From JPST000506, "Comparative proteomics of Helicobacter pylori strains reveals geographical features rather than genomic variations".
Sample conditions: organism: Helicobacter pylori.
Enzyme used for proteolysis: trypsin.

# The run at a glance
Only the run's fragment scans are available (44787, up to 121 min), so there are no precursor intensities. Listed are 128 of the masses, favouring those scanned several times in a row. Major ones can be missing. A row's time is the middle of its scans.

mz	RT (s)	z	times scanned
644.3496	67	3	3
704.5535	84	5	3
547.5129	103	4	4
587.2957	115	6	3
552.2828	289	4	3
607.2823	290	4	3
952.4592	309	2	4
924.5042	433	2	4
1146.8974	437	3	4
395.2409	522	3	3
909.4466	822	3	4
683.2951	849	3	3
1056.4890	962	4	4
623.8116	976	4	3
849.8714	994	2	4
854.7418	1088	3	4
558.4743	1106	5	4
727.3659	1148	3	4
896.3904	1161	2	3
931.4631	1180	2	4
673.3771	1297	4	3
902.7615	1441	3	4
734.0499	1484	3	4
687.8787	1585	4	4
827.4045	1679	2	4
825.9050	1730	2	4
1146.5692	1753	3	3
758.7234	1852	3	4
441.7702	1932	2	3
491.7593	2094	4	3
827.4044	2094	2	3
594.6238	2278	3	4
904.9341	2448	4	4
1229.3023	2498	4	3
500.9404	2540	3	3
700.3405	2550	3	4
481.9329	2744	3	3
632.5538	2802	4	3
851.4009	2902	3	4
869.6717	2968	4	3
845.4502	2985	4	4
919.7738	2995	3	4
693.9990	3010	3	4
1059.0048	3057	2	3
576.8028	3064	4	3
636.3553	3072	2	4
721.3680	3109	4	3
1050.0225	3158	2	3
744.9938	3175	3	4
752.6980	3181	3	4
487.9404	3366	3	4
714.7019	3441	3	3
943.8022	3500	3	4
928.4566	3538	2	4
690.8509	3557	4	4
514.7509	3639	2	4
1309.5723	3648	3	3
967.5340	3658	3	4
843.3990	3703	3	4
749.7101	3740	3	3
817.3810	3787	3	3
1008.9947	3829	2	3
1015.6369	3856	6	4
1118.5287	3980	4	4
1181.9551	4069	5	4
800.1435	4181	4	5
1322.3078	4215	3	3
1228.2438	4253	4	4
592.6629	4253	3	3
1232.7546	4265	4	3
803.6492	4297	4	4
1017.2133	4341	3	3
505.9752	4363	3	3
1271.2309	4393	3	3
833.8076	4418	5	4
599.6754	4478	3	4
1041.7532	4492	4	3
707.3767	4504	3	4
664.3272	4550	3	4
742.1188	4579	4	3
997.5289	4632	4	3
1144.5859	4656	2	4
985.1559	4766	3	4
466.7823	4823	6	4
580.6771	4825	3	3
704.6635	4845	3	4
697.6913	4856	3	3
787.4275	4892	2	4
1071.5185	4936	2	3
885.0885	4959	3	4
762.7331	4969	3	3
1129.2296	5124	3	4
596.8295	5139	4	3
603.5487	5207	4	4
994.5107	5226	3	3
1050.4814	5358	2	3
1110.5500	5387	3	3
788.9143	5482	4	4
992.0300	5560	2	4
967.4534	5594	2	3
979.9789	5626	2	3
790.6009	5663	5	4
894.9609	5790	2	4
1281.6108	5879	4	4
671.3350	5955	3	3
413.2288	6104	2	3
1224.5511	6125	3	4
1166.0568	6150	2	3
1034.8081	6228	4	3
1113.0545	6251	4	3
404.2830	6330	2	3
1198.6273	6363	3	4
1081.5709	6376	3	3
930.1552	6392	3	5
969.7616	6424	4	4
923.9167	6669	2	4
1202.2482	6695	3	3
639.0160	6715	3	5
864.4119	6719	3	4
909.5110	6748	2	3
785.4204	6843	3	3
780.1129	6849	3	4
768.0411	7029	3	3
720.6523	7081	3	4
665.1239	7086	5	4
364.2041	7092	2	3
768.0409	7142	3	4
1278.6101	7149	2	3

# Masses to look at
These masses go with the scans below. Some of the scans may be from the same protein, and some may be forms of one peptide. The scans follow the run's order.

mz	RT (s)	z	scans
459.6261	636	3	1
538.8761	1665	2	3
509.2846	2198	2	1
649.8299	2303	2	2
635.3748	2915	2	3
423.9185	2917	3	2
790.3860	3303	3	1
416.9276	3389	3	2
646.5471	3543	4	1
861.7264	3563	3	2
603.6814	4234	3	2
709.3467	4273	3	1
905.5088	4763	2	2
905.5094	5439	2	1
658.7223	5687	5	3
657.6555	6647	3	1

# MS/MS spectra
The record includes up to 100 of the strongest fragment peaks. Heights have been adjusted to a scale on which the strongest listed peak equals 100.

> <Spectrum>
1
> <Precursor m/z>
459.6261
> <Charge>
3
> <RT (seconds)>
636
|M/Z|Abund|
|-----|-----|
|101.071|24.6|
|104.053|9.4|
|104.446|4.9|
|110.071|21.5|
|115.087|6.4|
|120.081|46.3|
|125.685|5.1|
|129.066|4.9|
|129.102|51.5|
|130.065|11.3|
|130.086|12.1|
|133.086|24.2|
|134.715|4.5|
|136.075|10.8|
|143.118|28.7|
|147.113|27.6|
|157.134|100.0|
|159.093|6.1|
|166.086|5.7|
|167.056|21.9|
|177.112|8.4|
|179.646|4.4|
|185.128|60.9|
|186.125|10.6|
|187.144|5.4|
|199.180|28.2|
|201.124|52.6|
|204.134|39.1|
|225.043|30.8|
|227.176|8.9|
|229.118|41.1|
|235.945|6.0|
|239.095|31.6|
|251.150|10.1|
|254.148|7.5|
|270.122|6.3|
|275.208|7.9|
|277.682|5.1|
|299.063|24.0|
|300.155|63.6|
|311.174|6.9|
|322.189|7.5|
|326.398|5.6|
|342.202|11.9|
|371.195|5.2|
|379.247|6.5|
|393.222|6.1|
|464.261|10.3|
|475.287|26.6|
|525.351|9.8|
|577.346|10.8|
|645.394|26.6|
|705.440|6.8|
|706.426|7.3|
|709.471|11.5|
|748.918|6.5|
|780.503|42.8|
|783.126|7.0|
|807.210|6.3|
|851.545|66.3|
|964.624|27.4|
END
Peptide: IADLIAAALHLKK (0.99)
Annotated peaks:
147.113 → y1
275.208 → y2
525.351 → y4
709.471 → y6
780.503 → y7
851.545 → y8
964.624 → y9
185.128 → b2
300.155 → b3
129.102 → y1-H2O
130.086 → y1-NH3
157.134 → a2
322.189 → int ALH
342.202 → int DLI
379.247 → int HLK
393.222 → int AALH
110.071 → H immonium

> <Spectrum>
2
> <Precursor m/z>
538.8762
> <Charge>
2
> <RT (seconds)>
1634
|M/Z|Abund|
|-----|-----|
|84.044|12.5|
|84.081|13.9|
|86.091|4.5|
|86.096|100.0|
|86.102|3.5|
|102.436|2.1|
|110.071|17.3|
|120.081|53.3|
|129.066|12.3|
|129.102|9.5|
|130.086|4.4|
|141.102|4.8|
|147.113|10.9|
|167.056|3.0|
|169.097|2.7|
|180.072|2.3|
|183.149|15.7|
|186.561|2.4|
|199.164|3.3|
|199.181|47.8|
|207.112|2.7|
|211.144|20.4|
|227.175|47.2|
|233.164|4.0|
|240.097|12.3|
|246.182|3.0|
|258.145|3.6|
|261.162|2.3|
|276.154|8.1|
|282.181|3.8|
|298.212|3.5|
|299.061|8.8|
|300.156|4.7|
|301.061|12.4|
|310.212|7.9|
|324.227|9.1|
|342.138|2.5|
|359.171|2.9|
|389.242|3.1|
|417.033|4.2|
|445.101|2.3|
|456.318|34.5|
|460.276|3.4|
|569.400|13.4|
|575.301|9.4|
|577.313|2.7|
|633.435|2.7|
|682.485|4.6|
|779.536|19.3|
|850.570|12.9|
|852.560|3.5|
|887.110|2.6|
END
Peptide: LLAPILPLVK (0.99)
Annotated peaks:
147.113 → y1
246.182 → y2
456.318 → y4
569.400 → y5
682.485 → y6
779.536 → y7
850.570 → y8
227.175 → b2
298.212 → b3
129.102 → y1-H2O
130.086 → y1-NH3
199.181 → a2
141.102 → int AP-CO
169.097 → int AP
183.149 → int PI-CO
211.144 → int PI
282.181 → int LAP
310.212 → int PLV
324.227 → int PIL
633.435 → int PILPLV
84.081 → K-NH3 immonium
86.096 → L/I immonium

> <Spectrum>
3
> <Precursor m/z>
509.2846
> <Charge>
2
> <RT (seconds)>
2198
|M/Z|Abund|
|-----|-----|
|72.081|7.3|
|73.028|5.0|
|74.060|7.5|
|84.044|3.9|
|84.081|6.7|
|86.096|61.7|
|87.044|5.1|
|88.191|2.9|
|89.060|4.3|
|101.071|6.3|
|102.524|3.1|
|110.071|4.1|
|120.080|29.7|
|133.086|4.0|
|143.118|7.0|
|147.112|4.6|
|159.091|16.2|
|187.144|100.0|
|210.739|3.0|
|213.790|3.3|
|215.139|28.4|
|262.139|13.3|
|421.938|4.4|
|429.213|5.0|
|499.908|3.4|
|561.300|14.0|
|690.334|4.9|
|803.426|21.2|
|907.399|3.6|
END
Peptide: TLLEWLDK (0.99)
Annotated peaks:
147.112 → y1
262.139 → y2
561.300 → y4
803.426 → y6
215.139 → b2
74.060 → a1
187.144 → a2
429.213 → int LEW
84.044 → E-H2O immonium
84.081 → K-NH3 immonium
86.096 → L/I immonium
159.091 → W immonium

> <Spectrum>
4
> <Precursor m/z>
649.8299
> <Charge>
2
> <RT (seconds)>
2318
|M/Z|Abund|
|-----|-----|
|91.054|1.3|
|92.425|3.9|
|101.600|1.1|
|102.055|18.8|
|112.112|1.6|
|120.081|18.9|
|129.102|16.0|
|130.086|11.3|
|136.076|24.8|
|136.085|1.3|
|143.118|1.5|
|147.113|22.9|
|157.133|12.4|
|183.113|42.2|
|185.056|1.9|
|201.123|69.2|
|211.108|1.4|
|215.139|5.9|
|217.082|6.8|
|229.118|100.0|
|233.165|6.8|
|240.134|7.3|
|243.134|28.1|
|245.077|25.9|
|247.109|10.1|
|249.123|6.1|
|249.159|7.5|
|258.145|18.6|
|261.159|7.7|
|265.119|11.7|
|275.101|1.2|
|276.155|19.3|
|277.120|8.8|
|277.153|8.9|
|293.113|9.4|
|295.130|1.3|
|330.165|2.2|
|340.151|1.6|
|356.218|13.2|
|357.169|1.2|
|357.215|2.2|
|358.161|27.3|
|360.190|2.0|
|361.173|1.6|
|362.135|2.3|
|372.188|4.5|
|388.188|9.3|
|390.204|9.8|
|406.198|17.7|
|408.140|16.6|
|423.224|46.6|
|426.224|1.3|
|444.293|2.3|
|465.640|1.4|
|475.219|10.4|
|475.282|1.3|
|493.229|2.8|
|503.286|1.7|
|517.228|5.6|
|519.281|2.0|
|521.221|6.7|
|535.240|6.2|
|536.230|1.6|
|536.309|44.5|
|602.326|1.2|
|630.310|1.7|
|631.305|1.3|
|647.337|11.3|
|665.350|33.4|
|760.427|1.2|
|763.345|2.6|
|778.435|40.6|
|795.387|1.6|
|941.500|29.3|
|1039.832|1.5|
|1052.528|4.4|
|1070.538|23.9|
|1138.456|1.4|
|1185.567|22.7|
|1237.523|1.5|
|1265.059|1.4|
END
Peptide: LDEYLELFEK (0.99)
Annotated peaks:
147.113 → y1
276.155 → y2
423.224 → y3
536.309 → y4
665.350 → y5
778.435 → y6
941.500 → y7
1070.538 → y8
1185.567 → y9
229.118 → b2
358.161 → b3
521.221 → b4
763.345 → b6
129.102 → y1-H2O
130.086 → y1-NH3
258.145 → y2-H2O
406.198 → y3-NH3
519.281 → y4-NH3
647.337 → y5-H2O
760.427 → y6-H2O
1052.528 → y8-H2O
211.108 → b2-H2O
340.151 → b3-H2O
201.123 → a2
330.165 → a3
493.229 → a4
215.139 → int LE-CO
217.082 → int DE-CO
233.165 → int LF-CO
243.134 → int LE
245.077 → int DE
249.123 → int FE-CO
249.159 → int YL-CO
261.159 → int LF
265.119 → int EY-CO
275.101 → int EY-H2O
277.120 → int FE
277.153 → int YL
293.113 → int EY
356.218 → int LEL
372.188 → int ELF-H2O
390.204 → int ELF
408.140 → int DEY
503.286 → int LELF
535.240 → int EYLE
102.055 → E immonium
120.081 → F immonium
136.076 → Y immonium
357.215 → int LEL M+1

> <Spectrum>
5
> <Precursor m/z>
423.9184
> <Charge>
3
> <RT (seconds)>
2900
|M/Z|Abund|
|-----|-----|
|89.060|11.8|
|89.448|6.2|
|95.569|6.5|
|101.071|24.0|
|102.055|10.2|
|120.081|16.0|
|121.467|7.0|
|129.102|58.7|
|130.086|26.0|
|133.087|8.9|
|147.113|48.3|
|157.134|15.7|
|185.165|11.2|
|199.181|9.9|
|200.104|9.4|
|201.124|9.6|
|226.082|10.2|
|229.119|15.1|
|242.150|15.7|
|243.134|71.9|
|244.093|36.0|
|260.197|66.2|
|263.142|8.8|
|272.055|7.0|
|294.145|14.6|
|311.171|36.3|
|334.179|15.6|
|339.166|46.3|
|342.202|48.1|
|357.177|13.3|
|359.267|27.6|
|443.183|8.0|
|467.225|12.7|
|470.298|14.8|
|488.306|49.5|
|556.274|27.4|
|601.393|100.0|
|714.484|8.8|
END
Peptide: ENIQAIIEVLK (0.99)
Annotated peaks:
147.113 → y1
260.197 → y2
359.267 → y3
488.306 → y4
601.393 → y5
714.484 → y6
244.093 → b2
357.177 → b3
556.274 → b5
129.102 → y1-H2O
130.086 → y1-NH3
470.298 → y4-H2O
226.082 → b2-H2O
339.166 → b3-H2O
467.225 → b4-H2O
102.055 → a1
200.104 → int QA
201.124 → int EV-CO
229.119 → int EV
242.150 → int IQ
243.134 → int IE
342.202 → int IEV
101.071 → Q immonium

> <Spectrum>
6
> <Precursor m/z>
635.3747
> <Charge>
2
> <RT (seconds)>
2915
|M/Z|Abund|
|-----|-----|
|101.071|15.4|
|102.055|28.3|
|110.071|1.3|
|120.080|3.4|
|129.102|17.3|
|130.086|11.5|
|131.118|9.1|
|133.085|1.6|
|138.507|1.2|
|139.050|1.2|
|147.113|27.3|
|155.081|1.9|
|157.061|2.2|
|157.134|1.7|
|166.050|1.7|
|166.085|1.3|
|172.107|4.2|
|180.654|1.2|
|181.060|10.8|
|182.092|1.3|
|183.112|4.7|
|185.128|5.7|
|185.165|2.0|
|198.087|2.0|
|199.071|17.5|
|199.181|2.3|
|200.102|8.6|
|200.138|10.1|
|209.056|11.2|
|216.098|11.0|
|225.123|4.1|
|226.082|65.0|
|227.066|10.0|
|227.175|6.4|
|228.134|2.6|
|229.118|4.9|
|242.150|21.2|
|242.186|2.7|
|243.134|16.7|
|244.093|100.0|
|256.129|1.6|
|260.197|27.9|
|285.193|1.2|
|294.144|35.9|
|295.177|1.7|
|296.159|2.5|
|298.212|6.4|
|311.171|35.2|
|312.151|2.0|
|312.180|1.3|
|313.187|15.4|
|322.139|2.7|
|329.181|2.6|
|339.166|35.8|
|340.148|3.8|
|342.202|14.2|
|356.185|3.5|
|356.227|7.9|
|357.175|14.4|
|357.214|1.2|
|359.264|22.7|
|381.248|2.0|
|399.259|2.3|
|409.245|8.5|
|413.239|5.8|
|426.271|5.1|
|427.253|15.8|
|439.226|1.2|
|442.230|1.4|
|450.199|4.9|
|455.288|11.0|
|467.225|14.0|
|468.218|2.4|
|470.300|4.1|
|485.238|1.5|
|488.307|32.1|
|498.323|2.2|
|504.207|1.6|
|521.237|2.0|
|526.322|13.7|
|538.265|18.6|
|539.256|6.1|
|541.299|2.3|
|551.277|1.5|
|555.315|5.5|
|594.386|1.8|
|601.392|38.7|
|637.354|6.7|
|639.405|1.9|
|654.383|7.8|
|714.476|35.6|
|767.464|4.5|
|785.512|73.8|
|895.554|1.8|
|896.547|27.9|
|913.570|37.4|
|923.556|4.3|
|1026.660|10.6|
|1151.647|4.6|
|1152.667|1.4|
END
The same neutral mass as scan 5, at another charge and at about the same time. The peaks in common include scan 5's b2, b3, y1, y2, y3, y4, y5 and y6.
Peptide: ENIQAIIEVLK (0.99)
Annotated peaks:
147.113 → y1
260.197 → y2
359.264 → y3
488.307 → y4
601.392 → y5
714.476 → y6
785.512 → y7
913.570 → y8
1026.660 → y9
244.093 → b2
357.175 → b3
485.238 → b4
129.102 → y1-H2O
130.086 → y1-NH3
242.186 → y2-H2O
470.300 → y4-H2O
895.554 → y8-H2O
896.547 → y8-NH3
226.082 → b2-H2O
227.066 → b2-NH3
339.166 → b3-H2O
340.148 → b3-NH3
467.225 → b4-H2O
538.265 → b5-H2O
102.055 → a1
216.098 → a2
329.181 → a3
157.134 → int AI-CO
172.107 → int QA-CO
185.128 → int AI
199.181 → int II-CO
200.102 → int QA
200.138 → int NI-CO
225.123 → int IE-H2O
227.175 → int II
228.134 → int NI
229.118 → int EV
242.150 → int IQ
243.134 → int IE
298.212 → int AII
313.187 → int IQA
342.202 → int IEV
426.271 → int IQAI
427.253 → int AIIE
455.288 → int IIEV
101.071 → Q immonium

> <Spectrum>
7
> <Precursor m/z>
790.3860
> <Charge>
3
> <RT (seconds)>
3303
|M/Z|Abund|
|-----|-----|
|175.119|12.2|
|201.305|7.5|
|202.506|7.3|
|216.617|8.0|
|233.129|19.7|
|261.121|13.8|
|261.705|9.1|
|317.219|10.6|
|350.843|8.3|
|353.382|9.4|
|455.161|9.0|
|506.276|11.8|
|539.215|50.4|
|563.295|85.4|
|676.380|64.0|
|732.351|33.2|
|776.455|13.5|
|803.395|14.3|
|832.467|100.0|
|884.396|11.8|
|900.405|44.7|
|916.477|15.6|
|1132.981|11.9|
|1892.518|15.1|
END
Peptide: DKLNDNEAPYYDVGVIGSIMR (0.90)
Annotated peaks:
175.119 → y1
506.276 → y4
563.295 → y5
676.380 → y6
832.467 → y8
900.405 → b8
233.129 → int PY-CO
261.121 → int PY
539.215 → int PYYD

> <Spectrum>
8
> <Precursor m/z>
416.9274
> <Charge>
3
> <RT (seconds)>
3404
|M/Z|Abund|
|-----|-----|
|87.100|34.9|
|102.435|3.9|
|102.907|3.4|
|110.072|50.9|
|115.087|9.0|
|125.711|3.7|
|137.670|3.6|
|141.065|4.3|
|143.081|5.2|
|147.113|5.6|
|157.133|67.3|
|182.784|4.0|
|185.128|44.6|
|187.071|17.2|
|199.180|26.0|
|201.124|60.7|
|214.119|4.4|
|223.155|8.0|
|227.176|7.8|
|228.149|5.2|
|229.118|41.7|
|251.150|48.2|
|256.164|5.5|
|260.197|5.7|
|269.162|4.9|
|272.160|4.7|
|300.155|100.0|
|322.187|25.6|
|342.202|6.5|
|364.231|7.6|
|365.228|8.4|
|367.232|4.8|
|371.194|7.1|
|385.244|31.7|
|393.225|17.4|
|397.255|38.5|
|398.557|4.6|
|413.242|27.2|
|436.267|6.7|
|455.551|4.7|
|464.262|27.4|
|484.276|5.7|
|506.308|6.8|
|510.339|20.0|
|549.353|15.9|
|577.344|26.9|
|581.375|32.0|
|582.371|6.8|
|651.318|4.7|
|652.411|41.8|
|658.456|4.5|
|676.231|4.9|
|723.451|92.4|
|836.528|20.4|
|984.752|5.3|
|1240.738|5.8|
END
Relative to scan 1, this peptide measures about 128.10 Da lighter. The peaks in common include scan 1's b2, b3 and y1. Shifted by that mass: scan 1's y4 to 397.255 (y3 here), y6 to 581.375 (y5 here), y7 to 652.411 (y6 here), y8 to 723.451 (y7 here), y9 to 836.528 (y8 here).
Peptide: IADLIAAALHLK (0.99)
Annotated peaks:
147.113 → y1
260.197 → y2
397.255 → y3
510.339 → y4
581.375 → y5
652.411 → y6
723.451 → y7
836.528 → y8
185.128 → b2
300.155 → b3
413.242 → b4
157.133 → a2
272.160 → a3
385.244 → a4
115.087 → int AA-CO
143.081 → int AA
187.071 → int AD
199.180 → int LI-CO
201.124 → int DL-CO
214.119 → int AAA
223.155 → int LH-CO
227.176 → int LI
229.118 → int DL
251.150 → int LH
256.164 → int IAA
322.187 → int ALH
342.202 → int DLI
364.231 → int LHL
393.225 → int AALH
110.072 → H immonium
582.371 → y5 M+1

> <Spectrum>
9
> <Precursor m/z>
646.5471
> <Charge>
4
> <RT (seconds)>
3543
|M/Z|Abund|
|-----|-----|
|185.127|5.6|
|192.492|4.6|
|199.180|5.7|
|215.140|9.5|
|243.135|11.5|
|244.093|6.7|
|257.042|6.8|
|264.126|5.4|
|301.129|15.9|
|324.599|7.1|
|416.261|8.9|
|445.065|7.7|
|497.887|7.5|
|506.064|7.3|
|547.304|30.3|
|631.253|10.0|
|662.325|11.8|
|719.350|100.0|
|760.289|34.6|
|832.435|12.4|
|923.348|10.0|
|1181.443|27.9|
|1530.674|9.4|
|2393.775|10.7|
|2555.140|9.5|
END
Peptide: YHSDQEYEEIITDQLGDMQLR (0.99)
Annotated peaks:
416.261 → y3
547.304 → y4
662.325 → y5
719.350 → y6
832.435 → y7
301.129 → b2
631.253 → b5
760.289 → b6
923.348 → b7
1181.443 → b9
215.140 → int IT
243.135 → int EI
244.093 → int DQ

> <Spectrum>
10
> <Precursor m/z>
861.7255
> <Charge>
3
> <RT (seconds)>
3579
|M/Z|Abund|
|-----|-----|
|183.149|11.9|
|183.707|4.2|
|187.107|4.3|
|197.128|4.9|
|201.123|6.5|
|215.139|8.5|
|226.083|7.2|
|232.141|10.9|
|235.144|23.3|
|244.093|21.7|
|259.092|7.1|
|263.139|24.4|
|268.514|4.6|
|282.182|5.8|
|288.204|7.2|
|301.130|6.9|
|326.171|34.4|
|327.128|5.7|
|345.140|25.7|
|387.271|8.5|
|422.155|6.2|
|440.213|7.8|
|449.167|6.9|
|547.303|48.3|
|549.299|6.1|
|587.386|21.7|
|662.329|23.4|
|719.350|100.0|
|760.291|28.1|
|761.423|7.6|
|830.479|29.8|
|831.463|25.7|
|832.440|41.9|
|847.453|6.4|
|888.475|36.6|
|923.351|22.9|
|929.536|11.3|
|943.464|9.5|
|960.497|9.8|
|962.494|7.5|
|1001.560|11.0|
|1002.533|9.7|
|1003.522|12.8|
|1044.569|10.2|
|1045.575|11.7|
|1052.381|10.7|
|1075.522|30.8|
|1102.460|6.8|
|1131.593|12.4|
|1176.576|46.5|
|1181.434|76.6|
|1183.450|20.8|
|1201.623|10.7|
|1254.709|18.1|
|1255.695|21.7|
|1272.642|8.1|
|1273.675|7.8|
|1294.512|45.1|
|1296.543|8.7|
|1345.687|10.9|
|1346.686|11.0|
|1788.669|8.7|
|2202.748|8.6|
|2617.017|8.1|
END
The same neutral mass as scan 9, in a different charge state. Shared peaks include scan 9's b2, b6, b7, b9, y4, y5, y6 and y7.
Peptide: YHSDQEYEEIITDQLGDMQLR (0.99)
Annotated peaks:
288.204 → y2
547.303 → y4
662.329 → y5
719.350 → y6
832.440 → y7
960.497 → y8
1075.522 → y9
1176.576 → y10
301.130 → b2
760.291 → b6
923.351 → b7
1181.434 → b9
1294.512 → b10
943.464 → y8-NH3
1272.642 → y11-NH3
197.128 → int IT-H2O
215.139 → int IT
244.093 → int DQ
259.092 → int EE
327.128 → int TDQ-H2O
345.140 → int TDQ
422.155 → int EYE

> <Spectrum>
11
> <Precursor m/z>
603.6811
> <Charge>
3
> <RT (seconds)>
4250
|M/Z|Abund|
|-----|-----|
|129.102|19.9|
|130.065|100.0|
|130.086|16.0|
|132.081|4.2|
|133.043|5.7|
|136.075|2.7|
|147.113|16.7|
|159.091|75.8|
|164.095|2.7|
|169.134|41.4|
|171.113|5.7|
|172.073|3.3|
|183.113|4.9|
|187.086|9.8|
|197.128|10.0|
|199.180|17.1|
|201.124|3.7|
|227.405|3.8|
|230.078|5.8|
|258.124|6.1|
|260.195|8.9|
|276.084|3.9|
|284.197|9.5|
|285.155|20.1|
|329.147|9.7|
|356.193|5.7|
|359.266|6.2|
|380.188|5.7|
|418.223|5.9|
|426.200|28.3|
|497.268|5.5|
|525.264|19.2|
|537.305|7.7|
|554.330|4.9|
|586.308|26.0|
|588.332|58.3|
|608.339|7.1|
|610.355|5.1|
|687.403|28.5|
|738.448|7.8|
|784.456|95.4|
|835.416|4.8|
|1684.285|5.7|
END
Peptide: IGIVNGLAWTPVGGDVLK (0.99)
Annotated peaks:
147.113 → y1
260.195 → y2
359.266 → y3
588.332 → y6
687.403 → y7
784.456 → y8
171.113 → b2
284.197 → b3
554.330 → b6
738.448 → b8
129.102 → y1-H2O
130.086 → y1-NH3
537.305 → b6-NH3
169.134 → int PV-CO
172.073 → int NG
197.128 → int PV
230.078 → int GGD
258.124 → int AW
285.155 → int NGL
329.147 → int VGGD
356.193 → int NGLA
426.200 → int PVGGD
525.264 → int PVGGDV
159.091 → W immonium

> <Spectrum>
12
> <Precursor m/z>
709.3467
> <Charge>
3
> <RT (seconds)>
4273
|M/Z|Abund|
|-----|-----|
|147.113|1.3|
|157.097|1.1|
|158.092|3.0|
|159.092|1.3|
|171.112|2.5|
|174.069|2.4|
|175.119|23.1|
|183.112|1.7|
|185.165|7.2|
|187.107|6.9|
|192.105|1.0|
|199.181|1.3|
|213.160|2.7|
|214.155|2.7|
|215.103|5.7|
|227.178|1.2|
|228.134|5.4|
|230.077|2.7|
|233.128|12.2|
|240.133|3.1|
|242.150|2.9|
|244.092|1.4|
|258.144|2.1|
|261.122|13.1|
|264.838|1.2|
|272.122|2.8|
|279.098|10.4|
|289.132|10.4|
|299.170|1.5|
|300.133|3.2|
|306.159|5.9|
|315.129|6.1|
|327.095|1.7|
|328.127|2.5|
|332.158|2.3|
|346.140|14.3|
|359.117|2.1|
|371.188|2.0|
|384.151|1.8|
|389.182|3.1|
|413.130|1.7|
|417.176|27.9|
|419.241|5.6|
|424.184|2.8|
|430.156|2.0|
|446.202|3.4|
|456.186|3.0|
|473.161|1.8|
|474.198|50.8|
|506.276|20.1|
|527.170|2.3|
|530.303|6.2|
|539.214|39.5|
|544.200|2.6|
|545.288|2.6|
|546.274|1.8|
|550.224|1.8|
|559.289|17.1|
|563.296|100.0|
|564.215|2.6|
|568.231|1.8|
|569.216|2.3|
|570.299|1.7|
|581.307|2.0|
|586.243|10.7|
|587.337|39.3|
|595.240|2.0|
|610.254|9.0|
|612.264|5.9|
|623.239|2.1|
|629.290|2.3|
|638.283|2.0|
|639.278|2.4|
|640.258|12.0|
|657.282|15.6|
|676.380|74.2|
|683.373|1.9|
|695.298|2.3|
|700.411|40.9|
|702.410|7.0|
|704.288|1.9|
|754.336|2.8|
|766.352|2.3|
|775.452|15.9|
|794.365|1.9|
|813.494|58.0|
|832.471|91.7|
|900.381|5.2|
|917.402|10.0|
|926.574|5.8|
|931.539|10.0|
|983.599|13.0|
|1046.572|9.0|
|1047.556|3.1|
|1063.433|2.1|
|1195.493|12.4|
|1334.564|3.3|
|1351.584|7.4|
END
Against scan 7, this peptide measures about 243.12 Da lighter. Recurring here: scan 7's y1, y4, y5, y6 and y8. Moved by the same mass: that scan's b8 to 657.282 (b6 here).
Peptide: LNDNEAPYYDVGVIGSIMR (0.99)
Annotated peaks:
175.119 → y1
306.159 → y2
419.241 → y3
506.276 → y4
563.296 → y5
676.380 → y6
775.452 → y7
832.471 → y8
931.539 → y9
1046.572 → y10
228.134 → b2
586.243 → b5
657.282 → b6
754.336 → b7
917.402 → b8
1195.493 → b10
1351.584 → b12
158.092 → y1-NH3
289.132 → y2-NH3
545.288 → y5-H2O
546.274 → y5-NH3
568.231 → b5-H2O
569.216 → b5-NH3
639.278 → b6-H2O
640.258 → b6-NH3
900.381 → b8-NH3
1063.433 → b9-NH3
1334.564 → b12-NH3
629.290 → a6
157.097 → int VG
171.112 → int IG
185.165 → int VI-CO
187.107 → int DV-CO
213.160 → int VI
215.103 → int DV
230.077 → int ND
233.128 → int PY-CO
240.133 → int IGS-H2O
244.092 → int NE
258.144 → int IGS
261.122 → int PY
272.122 → int DVG
279.098 → int YD
315.129 → int NEA
332.158 → int APY
359.117 → int DNE
371.188 → int DVGV
389.182 → int GSIM
424.184 → int PYY
430.156 → int DNEA
473.161 → int NDNE
539.214 → int PYYD
638.283 → int PYYDV
695.298 → int PYYDVG

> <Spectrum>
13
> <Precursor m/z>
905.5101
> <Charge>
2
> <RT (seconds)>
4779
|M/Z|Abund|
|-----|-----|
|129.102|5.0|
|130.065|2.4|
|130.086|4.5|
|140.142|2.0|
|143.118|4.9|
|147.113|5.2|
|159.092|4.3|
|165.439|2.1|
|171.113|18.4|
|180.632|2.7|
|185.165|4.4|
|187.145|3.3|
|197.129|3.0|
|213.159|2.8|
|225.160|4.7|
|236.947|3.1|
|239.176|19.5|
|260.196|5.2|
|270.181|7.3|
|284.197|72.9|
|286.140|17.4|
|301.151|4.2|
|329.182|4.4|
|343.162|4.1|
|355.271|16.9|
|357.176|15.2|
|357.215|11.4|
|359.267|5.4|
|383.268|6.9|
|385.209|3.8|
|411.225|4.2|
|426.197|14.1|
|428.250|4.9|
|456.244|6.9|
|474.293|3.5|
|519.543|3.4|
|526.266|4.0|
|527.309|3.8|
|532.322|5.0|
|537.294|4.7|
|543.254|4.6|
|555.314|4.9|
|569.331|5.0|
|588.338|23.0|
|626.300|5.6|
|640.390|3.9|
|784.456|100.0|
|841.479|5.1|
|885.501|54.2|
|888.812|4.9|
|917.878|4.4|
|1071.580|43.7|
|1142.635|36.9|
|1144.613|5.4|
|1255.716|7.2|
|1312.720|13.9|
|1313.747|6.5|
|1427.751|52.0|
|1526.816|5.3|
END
Against scan 11, the neutral mass is about 0.98 Da heavier. The peaks in common include scan 11's b2, b3, y1, y2, y3, y6 and y8. Shifted by that mass: scan 11's b6 to 555.314.
Peptide: IGIVN(+0.98)GLAWTPVGGDVLK (0.99)
Annotated peaks:
147.113 → y1
260.196 → y2
359.267 → y3
474.293 → y4
588.338 → y6
784.456 → y8
885.501 → y9
1071.580 → y10
1142.635 → y11
1255.716 → y12
1312.720 → y13
1427.751 → y14
1526.816 → y15
171.113 → b2
284.197 → b3
383.268 → b4
555.314 → b6
129.102 → y1-H2O
130.086 → y1-NH3
537.294 → b6-H2O
143.118 → a2
355.271 → a4
185.165 → int IV-CO
197.129 → int PV
213.159 → int IV
270.181 → int GIV
286.140 → int N(+0.98)GL
357.176 → int N(+0.98)GLA
385.209 → int GIVN(+0.98)
426.197 → int PVGGD
159.092 → W immonium

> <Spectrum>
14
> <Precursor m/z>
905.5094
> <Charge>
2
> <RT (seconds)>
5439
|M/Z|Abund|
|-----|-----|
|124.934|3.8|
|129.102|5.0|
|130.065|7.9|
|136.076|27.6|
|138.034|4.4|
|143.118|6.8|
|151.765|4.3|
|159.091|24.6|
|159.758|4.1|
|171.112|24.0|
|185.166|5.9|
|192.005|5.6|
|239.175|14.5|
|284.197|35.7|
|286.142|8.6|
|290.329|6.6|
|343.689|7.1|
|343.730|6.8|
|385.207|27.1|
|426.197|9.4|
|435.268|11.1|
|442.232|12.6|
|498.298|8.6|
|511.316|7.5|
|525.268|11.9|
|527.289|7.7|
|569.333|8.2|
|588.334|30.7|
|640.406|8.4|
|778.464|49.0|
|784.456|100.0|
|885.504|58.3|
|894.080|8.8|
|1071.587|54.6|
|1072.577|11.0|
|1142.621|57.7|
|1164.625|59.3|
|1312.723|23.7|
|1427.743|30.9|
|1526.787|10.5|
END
Same precursor as scan 13, but 11 min later. Recurring here: scan 13's b3, y6, y8, y9, y10, y11, y13 and y14.
Peptide: IGIVN(+0.98)GLAWTPVGGDVLK (0.99)
Annotated peaks:
588.334 → y6
784.456 → y8
885.504 → y9
1071.587 → y10
1142.621 → y11
1312.723 → y13
1427.743 → y14
171.112 → b2
284.197 → b3
129.102 → y1-H2O
527.289 → y10-H2O^2
143.118 → a2
286.142 → int N(+0.98)GL
385.207 → int GIVN(+0.98)
426.197 → int PVGGD
525.268 → int PVGGDV
159.091 → W immonium
1072.577 → y10 M+1

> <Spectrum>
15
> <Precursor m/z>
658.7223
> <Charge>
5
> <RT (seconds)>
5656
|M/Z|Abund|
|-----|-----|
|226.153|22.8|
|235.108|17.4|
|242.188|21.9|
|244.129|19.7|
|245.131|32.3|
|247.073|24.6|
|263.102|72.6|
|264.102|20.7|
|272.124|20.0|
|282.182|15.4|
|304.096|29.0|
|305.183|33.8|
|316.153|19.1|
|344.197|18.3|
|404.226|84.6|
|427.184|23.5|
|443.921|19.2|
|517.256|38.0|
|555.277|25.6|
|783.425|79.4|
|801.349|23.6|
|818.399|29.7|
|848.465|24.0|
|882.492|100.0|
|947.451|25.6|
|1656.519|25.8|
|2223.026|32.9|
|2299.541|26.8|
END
Peptide: not identified

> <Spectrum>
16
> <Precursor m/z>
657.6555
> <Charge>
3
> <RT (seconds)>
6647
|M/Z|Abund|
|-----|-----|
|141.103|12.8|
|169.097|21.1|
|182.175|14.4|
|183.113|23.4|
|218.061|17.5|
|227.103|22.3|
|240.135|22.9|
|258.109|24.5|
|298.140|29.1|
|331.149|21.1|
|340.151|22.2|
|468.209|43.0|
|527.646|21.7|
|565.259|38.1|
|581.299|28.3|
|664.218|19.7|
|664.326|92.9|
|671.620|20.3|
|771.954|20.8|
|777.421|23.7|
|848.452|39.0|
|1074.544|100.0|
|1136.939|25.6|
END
Peptide: (-17.03)-QVEQIC(+57.02)GVPEALVC(+57.02)VMR (0.99)
Annotated peaks:
565.259 → y4
664.326 → y5
777.421 → y6
848.452 → y7
1074.544 → y9
340.151 → b3
468.209 → b4
581.299 → b5
183.113 → a2
218.061 → int C(+57.02)G
227.103 → int PE
258.109 → int EQ
298.140 → int PEA
331.149 → int IC(+57.02)G

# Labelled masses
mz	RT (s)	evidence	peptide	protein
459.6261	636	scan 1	IADLIAAALHLKK	lon
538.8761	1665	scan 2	LLAPILPLVK	Iron-sulfur cluster-binding protein (A0A438W3E0)
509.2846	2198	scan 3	TLLEWLDK	a variant or close relative of lon
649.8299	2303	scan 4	LDEYLELFEK	Iron-sulfur cluster-binding protein (A0A438W3E0)
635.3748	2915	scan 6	ENIQAIIEVLK	lon
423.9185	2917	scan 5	ENIQAIIEVLK	lon
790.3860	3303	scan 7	DKLNDNEAPYYDVGVIGSIMR	a variant or close relative of lon
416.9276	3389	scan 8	IADLIAAALHLK	lon
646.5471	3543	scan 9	YHSDQEYEEIITDQLGDMQLR	Iron-sulfur cluster-binding protein (A0A438W3E0)
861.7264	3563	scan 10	YHSDQEYEEIITDQLGDMQLR	Iron-sulfur cluster-binding protein (A0A438W3E0)
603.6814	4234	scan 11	IGIVNGLAWTPVGGDVLK	lon
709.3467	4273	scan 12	LNDNEAPYYDVGVIGSIMR	a variant or close relative of lon
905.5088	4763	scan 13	IGIVN(+0.98)GLAWTPVGGDVLK	lon
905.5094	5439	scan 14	IGIVN(+0.98)GLAWTPVGGDVLK	lon
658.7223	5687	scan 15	unknown	-
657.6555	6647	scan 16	(-17.03)-QVEQIC(+57.02)GVPEALVC(+57.02)VMR	a variant or close relative of Nicotinate phosphoribosyltransferase (A0A1Q9J9U5)

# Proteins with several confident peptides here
- Scans 1, 3, 5, 6, 7, 8, 11, 12, 13 and 14: 7 peptides of Lon protease (lon, A0A6F8EKQ1) or of its close relatives.
- Scans 2, 4, 9 and 10: 3 peptides of Iron-sulfur cluster-binding protein (DD776_01115, A0A438W3E0). These scans cover residues 4-24, 67-76 and 444-453 of its 481 residues.